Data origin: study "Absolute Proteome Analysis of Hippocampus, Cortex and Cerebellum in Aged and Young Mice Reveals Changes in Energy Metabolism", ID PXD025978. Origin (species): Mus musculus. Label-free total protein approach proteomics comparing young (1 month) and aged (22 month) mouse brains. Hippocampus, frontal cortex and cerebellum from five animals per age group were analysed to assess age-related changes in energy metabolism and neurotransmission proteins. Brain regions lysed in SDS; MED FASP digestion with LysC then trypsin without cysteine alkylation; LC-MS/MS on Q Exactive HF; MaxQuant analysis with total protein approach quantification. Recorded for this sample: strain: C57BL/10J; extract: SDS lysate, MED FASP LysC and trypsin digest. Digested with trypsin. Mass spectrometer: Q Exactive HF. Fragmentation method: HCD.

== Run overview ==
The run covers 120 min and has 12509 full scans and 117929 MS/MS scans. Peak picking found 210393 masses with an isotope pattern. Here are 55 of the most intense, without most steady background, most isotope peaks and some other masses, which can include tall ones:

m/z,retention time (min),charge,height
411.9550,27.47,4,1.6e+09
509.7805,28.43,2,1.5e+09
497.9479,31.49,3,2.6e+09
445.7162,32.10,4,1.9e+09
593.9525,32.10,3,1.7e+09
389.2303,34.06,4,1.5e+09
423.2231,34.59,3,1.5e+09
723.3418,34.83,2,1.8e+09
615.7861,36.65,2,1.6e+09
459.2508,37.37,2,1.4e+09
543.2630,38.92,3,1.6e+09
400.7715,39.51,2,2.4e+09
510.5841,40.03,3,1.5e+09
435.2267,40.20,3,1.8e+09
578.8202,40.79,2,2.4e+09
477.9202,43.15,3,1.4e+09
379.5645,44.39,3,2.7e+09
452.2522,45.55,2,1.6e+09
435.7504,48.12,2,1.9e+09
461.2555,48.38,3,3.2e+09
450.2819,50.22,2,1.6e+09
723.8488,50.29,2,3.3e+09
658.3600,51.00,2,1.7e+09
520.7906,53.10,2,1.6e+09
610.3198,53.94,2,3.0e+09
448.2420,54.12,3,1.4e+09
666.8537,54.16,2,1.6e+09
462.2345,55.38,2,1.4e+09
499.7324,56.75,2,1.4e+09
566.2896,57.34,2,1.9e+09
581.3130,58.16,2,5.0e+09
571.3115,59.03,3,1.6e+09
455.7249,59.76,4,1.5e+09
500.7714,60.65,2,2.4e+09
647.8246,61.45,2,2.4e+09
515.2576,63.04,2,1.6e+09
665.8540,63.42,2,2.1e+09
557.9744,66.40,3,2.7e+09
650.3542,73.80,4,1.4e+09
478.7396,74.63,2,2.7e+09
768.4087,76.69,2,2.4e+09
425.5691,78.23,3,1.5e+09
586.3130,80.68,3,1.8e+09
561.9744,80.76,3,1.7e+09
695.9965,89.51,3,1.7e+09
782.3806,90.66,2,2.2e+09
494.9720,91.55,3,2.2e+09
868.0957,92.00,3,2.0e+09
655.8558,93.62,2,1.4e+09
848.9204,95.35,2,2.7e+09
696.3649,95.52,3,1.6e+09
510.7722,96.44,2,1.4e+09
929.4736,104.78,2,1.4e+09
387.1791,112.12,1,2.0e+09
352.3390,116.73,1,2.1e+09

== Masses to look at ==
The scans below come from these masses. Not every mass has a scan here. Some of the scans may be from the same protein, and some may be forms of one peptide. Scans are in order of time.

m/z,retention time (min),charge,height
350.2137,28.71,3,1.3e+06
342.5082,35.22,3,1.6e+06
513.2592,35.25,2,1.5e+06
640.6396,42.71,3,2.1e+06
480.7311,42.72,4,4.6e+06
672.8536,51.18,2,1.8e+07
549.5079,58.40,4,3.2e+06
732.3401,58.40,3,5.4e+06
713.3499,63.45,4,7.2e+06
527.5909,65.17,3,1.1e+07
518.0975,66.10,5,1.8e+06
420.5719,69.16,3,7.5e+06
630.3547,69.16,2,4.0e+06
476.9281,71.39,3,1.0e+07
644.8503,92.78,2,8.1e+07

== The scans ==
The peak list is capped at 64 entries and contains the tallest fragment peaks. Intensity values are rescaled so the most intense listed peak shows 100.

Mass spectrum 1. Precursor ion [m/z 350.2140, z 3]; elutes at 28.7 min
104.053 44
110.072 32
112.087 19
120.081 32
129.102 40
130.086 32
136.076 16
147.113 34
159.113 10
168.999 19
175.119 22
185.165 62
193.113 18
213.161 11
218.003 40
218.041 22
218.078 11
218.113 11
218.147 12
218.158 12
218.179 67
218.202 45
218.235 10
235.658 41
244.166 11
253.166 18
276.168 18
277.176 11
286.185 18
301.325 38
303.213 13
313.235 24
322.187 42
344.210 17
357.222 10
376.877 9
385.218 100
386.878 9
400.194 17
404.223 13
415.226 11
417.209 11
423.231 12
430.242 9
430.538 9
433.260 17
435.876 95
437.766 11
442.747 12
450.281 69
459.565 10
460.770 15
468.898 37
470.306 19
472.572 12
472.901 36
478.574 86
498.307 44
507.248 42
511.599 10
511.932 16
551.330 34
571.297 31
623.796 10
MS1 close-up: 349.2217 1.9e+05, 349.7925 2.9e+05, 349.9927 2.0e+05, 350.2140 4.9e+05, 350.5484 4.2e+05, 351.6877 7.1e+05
First choice: LRDLTFRK
Match confidence: 0.98
Alternative assignments: none in contention
Source protein: Diacylglycerol kinase iota (Dgki, D3YWQ0)
Interpreted peaks: b3 = 385.218, y3 = 450.281, b4 = 498.307, y1-H2O = 129.102, y4 = 551.330, y1 = 147.113, y1-NH3 = 130.086, imm F = 120.081, imm R-NH3 = 112.087, a4 = 470.306, y4^2 = 276.168, b3^2 = 193.113, y2-NH3 = 286.185, b2-NH3 = 253.166, parent-H2O^3 = 344.210, y3-NH3 = 433.260, y2 = 303.213, a3 = 357.222

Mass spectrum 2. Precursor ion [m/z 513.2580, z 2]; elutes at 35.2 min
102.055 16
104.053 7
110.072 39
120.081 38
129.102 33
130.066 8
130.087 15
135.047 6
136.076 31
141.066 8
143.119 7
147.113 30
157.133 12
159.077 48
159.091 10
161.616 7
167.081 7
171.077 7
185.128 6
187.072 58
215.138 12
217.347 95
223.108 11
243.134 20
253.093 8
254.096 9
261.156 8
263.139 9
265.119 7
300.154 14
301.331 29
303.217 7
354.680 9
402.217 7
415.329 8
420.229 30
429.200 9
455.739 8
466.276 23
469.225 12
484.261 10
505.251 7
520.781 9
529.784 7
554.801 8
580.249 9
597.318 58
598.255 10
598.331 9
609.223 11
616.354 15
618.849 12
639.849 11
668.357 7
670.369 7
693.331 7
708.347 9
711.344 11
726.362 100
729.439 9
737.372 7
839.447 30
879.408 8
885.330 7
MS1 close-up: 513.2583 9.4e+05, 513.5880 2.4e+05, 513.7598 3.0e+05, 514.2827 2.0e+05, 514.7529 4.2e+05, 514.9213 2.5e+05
First choice: DALEMYRK
Match confidence: 0.99
Alternative assignments: none in contention
Source protein: Diacylglycerol kinase iota (Dgki, D3YWQ0)
Interpreted peaks: y5 = 726.362, y4 = 597.318, b2 = 187.072, a2 = 159.077, y1-H2O = 129.102, imm Y = 136.076, y6^2 = 420.229, y6 = 839.447, y1 = 147.113, y3 = 466.276, LE internal = 243.134, imm E = 102.055, y1-NH3 = 130.087, b3 = 300.154, LE-CO internal = 215.138, AL-CO internal = 157.133, y5-H2O^2 = 354.680, b4 = 429.200, y5-H2O = 708.347, y7^2 = 455.739, b7 = 879.408, y2 = 303.217, imm M = 104.053, AL internal = 185.128

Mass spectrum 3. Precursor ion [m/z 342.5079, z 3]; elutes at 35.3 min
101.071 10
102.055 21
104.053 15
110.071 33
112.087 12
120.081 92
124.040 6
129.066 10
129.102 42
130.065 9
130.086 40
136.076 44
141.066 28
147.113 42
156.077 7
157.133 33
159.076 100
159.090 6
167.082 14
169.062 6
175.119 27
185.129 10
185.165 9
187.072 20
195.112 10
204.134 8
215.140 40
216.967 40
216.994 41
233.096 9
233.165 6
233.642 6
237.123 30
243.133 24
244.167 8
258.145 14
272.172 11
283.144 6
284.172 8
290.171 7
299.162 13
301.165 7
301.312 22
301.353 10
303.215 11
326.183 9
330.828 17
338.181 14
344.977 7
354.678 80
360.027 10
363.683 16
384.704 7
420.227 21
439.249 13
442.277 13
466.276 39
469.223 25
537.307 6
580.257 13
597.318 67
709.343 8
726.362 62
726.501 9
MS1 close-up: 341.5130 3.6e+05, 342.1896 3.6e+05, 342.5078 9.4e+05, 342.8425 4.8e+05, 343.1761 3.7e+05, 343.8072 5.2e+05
The same neutral mass as scan 2, at another charge and at about the same time. The peaks in common include scan 2's b2, y1, y2, y3, y4, y5 and y6^2.
First choice: DALEMYRK
Match confidence: 0.99
Alternative assignments: none in contention
Source protein: Diacylglycerol kinase iota (Dgki, D3YWQ0)
Interpreted peaks: a2 = 159.076, y5-H2O^2 = 354.678, y4 = 597.318, y5 = 726.362, imm Y = 136.076, y1-H2O = 129.102, y1 = 147.113, y1-NH3 = 130.086, LE-CO internal = 215.140, y3 = 466.276, AL-CO internal = 157.133, LE internal = 243.133, imm E = 102.055, y6^2 = 420.227, b2 = 187.072, y5^2 = 363.683, imm M = 104.053, y4^2 = 299.162, EMYR internal = 580.257, imm R-NH3 = 112.087, y2 = 303.215, AL internal = 185.129, b2-H2O = 169.062, y3^2 = 233.642

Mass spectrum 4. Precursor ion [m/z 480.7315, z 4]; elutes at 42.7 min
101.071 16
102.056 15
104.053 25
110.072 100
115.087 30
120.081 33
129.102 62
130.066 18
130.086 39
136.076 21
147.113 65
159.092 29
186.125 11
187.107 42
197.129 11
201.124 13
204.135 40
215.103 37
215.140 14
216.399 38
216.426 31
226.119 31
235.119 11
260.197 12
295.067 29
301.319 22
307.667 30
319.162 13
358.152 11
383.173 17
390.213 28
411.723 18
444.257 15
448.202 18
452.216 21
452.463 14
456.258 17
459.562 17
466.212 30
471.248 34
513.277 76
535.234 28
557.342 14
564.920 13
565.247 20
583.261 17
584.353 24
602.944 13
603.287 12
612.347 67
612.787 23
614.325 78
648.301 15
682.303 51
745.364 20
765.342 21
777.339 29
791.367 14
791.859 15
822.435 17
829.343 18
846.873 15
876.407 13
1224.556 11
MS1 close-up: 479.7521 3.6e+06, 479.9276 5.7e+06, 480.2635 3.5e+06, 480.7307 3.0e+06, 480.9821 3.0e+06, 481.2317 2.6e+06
First choice: LPQGYHPNHVEEEWGK
Match confidence: 0.99
Alternative assignments: none in contention
Source protein: Microtubule-actin cross-linking factor 1, isoforms 1/2/3/4 (Macf1, Q9QXZ0)
Interpreted peaks: imm H = 110.072, y1 = 147.113, y1-H2O = 129.102, y2-NH3 = 187.107, y2 = 204.135, y1-NH3 = 130.086, imm W = 159.092, y6 = 777.339, y3 = 390.213, y10^2 = 612.787, imm Y = 136.076, PQGYH internal = 583.261, imm Q = 101.071, y5 = 648.301, imm E = 102.056, y14-NH3^2 = 846.873, y13^2 = 791.367, y15^4 = 452.463, y7 = 876.407, y15^3 = 602.944, GYH internal = 358.152, y2-H2O = 186.125, y10 = 1224.556
Looks chimeric with: RAIDGVM(ox)FSEGDK (3+, m/z 480.90): y3 = 319.162, y4 = 448.202, b4 = 456.258, b5 = 513.277, y5 = 535.234, b6 = 612.347, y6 = 682.303, y7 = 829.343

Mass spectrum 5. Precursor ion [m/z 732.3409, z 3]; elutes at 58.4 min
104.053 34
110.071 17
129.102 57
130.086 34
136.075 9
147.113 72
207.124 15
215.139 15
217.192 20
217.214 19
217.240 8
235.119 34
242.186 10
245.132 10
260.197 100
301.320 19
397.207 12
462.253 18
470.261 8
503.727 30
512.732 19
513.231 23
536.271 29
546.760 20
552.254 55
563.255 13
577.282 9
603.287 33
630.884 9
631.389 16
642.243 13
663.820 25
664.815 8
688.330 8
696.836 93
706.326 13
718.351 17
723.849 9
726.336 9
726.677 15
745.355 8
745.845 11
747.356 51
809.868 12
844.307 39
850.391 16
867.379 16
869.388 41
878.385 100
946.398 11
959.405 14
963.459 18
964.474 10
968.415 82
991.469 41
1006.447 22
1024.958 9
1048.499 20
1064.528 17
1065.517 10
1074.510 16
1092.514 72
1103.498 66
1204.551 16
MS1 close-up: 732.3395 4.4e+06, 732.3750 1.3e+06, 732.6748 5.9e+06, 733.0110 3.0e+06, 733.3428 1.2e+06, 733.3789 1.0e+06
First choice: RMLSDSGMITPHYEDSDLK
Match confidence: 0.99
Alternative assignments: none in contention
Source protein: Diacylglycerol kinase iota (Dgki, D3YWQ0)
Interpreted peaks: y2 = 260.197, b8 = 878.385, b17^2 = 968.415, b10 = 1092.514, y1 = 147.113, y9 = 1103.498, y1-H2O = 129.102, y9^2 = 552.254, b9 = 991.469, y7 = 869.388, y1-NH3 = 130.086, PH internal = 235.119, imm M = 104.053, b5 = 603.287, y8^2 = 503.727, b12^2 = 663.820, y8 = 1006.447, b10^2 = 546.760, y4 = 462.253, imm H = 110.071, a10 = 1064.528, b10-H2O = 1074.510, b15^2 = 867.379, y10 = 1204.551, a8 = 850.391, PH-CO internal = 207.124, parent-H2O^3 13C = 726.677, IT internal = 215.139, b17-H2O^2 = 959.405, y6 = 706.326, b14^2 = 809.868, y2-H2O = 242.186, ML internal = 245.132, imm Y = 136.075, parent-H2O^3 = 726.336, b18^2 = 1024.958, y5 = 577.282, b13^2 = 745.355

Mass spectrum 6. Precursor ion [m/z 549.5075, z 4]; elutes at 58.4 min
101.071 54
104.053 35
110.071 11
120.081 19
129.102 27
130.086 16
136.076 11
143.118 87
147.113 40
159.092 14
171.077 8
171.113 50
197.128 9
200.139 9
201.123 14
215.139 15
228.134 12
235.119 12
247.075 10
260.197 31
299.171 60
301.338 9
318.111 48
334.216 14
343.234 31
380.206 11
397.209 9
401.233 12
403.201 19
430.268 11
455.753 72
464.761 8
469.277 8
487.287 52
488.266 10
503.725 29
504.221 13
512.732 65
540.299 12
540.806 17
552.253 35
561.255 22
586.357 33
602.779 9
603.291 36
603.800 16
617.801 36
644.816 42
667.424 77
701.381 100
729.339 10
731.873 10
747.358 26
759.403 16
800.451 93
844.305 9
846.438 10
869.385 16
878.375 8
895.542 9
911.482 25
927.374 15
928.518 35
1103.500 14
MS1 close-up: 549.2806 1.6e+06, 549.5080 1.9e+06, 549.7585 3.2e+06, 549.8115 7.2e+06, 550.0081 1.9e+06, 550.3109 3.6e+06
Same neutral mass as scan 5, in a different charge state and at about the same time. Recurring here: that scan's b5, b8, y1, y2, y7, y8^2, y9 and y9^2.
First choice: RMLSDSGMITPHYEDSDLK
Match confidence: 0.99
Alternative assignments: none in contention
Source protein: Diacylglycerol kinase iota (Dgki, D3YWQ0)
Interpreted peaks: y1 = 147.113, b5 = 603.291, y9^2 = 552.253, imm M = 104.053, y2 = 260.197, y8^2 = 503.725, y1-H2O = 129.102, GMIT internal = 403.201, y1-NH3 = 130.086, y7 = 869.385, y9 = 1103.500, b3^2 = 201.123, b3 = 401.233, imm H = 110.071, imm Y = 136.076, b7-H2O = 729.339, b4 = 488.266, y10^2 = 602.779, b8 = 878.375

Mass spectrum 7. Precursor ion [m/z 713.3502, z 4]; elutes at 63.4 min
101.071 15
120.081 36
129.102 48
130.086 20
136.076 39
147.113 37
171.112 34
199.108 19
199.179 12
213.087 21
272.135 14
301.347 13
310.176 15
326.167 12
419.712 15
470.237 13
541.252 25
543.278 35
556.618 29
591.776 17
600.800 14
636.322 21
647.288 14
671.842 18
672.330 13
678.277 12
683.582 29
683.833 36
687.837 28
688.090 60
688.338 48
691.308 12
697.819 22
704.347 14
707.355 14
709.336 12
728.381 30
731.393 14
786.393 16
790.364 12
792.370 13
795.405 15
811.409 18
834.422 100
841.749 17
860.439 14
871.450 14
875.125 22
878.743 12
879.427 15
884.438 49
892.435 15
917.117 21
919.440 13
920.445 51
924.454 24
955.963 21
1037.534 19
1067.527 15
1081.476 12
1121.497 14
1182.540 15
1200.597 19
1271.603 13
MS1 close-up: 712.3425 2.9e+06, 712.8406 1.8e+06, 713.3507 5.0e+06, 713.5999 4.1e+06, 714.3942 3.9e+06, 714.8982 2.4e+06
First choice: TPQERAQQAGDPDLAAYLESRQNYK picked at isotope +1
Match confidence: 0.99
Alternative assignments: none in contention
Source protein: Diacylglycerol kinase iota (Dgki, D3YWQ0)
Interpreted peaks: y14^2 = 834.422, y24^4 13C = 688.090, y16^2 = 920.445, y23^3 = 884.438, y1-H2O = 129.102, y24^4 13C2 = 688.338, imm Y = 136.076, y1 = 147.113, a2 = 171.112, y12^2 = 728.381, y14^3 = 556.618, y24^4 = 687.837, y7 = 924.454, b13^2 = 697.819, y17^2 = 955.963, y10^2 = 636.322, DP internal = 213.087, y1-NH3 = 130.086, y9 = 1200.597, y8 = 1037.534, b2 = 199.108, y11^2 = 671.842, b7 = 811.409, y22^3 = 841.749, b11^2 = 591.776, y2 = 310.176, b10 = 1067.527, y6 = 795.405, imm Q = 101.071, b11 = 1182.540, y9^2 = 600.800, b8^2 = 470.237

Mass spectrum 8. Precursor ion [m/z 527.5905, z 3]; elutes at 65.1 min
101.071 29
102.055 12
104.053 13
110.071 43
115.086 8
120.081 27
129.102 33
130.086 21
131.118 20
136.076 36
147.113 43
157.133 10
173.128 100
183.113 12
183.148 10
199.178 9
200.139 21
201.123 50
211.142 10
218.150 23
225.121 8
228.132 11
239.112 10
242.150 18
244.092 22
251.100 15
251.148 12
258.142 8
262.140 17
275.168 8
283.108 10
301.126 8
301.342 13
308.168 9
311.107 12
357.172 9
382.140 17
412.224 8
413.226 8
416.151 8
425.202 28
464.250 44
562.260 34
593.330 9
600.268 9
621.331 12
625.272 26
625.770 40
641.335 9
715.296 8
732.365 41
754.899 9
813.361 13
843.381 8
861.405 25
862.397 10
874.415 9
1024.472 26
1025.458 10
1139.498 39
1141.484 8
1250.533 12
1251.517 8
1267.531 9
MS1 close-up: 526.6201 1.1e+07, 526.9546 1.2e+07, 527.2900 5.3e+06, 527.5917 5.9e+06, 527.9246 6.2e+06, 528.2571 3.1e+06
First choice: ISLQDYEGLHYDK
Match confidence: 0.99
Alternative assignments: none in contention
Source protein: Diacylglycerol kinase iota (Dgki, D3YWQ0)
Interpreted peaks: a2 = 173.128, b2 = 201.123, imm H = 110.071, y1 = 147.113, y6 = 732.365, y10-NH3^2 = 625.770, y9 = 1139.498, imm Y = 136.076, y4 = 562.260, y1-H2O = 129.102, imm Q = 101.071, y3 = 425.202, y10-H2O^2 = 625.272, y8 = 1024.472, y7 = 861.405, QD internal = 244.092, y1-NH3 = 130.086, LQ internal = 242.150, y2 = 262.140, b2-H2O = 183.113, y10-NH3 = 1250.533, LH internal = 251.148, imm E = 102.055

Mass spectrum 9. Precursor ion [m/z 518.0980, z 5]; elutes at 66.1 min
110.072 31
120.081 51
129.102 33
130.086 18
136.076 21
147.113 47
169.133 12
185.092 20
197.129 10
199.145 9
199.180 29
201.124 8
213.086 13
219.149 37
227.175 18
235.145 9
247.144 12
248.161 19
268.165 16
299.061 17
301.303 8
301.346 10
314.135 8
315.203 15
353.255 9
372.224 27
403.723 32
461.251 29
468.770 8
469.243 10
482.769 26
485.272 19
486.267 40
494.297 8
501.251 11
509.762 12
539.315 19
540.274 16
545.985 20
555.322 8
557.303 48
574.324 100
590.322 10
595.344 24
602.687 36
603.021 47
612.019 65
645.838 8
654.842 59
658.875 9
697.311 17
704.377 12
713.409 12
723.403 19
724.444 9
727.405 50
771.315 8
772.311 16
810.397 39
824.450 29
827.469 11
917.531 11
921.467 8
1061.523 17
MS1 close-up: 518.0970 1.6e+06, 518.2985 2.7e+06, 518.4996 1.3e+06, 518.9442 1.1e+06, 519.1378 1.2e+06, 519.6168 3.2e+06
First choice: AISRTGLQHLAPAHPLGLPVANGPAK
Match confidence: 0.99
Alternative assignments: none in contention
Source protein: Diacylglycerol kinase iota (Dgki, D3YWQ0)
Interpreted peaks: b17^3 = 574.324, b18^3 = 612.019, b14^2 = 727.405, y6 = 557.303, y1 = 147.113, y5 = 486.267, y1-H2O = 129.102, imm H = 110.072, y4 = 372.224, b9^2 = 482.769, b14^3 = 485.272, b10^2 = 539.315, y1-NH3 = 130.086, y6-NH3 = 540.274, PLG internal = 268.165, y3 = 315.203, PV-CO internal = 169.133, b18^2 = 917.531, b8 = 827.469, y5-NH3 = 469.243, PV internal = 197.129, b13^2 = 658.875, y2-NH3 = 201.124, b16^3 = 555.322

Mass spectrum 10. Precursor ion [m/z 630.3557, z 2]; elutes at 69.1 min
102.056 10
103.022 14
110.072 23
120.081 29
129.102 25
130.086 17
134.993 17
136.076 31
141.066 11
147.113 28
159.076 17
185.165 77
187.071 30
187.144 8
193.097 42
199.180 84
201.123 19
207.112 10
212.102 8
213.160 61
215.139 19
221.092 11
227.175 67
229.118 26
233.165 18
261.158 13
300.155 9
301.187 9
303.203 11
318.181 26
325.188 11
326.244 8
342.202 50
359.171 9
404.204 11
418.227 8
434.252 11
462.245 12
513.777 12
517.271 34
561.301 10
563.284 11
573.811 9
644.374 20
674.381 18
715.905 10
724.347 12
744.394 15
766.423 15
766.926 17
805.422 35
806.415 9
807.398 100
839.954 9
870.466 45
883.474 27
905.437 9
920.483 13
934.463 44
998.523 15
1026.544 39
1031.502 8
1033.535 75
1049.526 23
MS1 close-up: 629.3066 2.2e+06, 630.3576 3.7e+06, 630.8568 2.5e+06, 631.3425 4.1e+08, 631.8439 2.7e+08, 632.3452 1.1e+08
First choice: LIVEMLEREK
Match confidence: 0.99
Alternative assignments: none in contention
Source protein: Microtubule-actin cross-linking factor 1, isoforms 1/2/3/4 (Macf1, Q9QXZ0)
Interpreted peaks: a2 = 199.180, y8 = 1033.535, b2 = 227.175, IVE internal = 342.202, y7 = 934.463, y6 = 805.422, y8^2 = 517.271, y1 = 147.113, y1-H2O = 129.102, y5 = 674.381, y1-NH3 = 130.086, y4 = 561.301, imm E = 102.056, y9^2 = 573.811, b3 = 326.244
Looks chimeric with: LFGAPEPSTIAR (2+, m/z 629.84): b2 = 261.158, b3 = 318.181, y6 = 644.374, y8 = 870.466, y10 = 998.523

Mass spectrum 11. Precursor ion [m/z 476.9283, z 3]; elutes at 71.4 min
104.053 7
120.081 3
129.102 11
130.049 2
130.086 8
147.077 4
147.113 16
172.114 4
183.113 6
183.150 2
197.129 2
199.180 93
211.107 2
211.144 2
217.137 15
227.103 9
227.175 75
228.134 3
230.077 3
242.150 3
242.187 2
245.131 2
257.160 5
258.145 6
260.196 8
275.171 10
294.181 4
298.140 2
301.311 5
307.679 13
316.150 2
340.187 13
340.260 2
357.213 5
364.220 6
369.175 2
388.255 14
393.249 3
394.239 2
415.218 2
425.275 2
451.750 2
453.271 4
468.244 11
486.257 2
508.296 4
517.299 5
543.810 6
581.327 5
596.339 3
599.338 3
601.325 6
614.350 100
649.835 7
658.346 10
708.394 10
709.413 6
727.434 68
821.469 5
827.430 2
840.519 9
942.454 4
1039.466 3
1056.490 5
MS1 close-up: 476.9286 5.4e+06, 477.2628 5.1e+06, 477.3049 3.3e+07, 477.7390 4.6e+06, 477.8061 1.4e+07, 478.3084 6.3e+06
First choice: LNDALDRLEELK
Match confidence: 0.99
Alternative assignments: none in contention
Source protein: a variant or close relative of Microtubule-actin cross-linking factor 1, isoforms 1/2/3/4 (Macf1, Q9QXZ0)
Interpreted peaks: y1 = 147.113, y1-H2O = 129.102, y11^2 = 658.346, y1-NH3 = 130.086, y2 = 260.196, y11-NH3^2 = 649.835, y10^2 = 601.325, y9^2 = 543.810, y8^2 = 508.296, b2 = 228.134, y7^2 = 451.750, b2-NH3 = 211.107, y6^2 = 394.239, y2-H2O = 242.187

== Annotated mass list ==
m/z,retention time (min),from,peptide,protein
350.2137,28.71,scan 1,LRDLTFRK,Dgki
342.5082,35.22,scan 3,DALEMYRK,Dgki
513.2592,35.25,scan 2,DALEMYRK,Dgki
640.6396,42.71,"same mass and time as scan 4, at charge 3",LPQGYHPNHVEEEWGK,Macf1
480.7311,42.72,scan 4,LPQGYHPNHVEEEWGK,Macf1
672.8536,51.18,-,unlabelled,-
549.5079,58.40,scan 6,RMLSDSGMITPHYEDSDLK,Dgki
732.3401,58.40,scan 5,RMLSDSGMITPHYEDSDLK,Dgki
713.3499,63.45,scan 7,TPQERAQQAGDPDLAAYLESRQNYK picked at isotope +1,Dgki
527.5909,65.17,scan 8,ISLQDYEGLHYDK,Dgki
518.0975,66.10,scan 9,AISRTGLQHLAPAHPLGLPVANGPAK,Dgki
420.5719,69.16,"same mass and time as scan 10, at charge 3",LIVEMLEREK,Macf1
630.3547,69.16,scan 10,LIVEMLEREK,Macf1
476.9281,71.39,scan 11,LNDALDRLEELK,a variant or close relative of Macf1
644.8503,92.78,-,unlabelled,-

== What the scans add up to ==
- Scans 1, 2, 3, 5, 6, 7, 8 and 9: 6 peptides of Diacylglycerol kinase iota (Dgki, D3YWQ0). These scans cover residues 117-124, 131-156, 411-418, 726-738, 878-896 and 1015-1039 of its 1050 residues.
- Scans 4, 10 and 11: 3 peptides of Microtubule-actin cross-linking factor 1, isoforms 1/2/3/4 (Macf1, Q9QXZ0) or of its close relatives.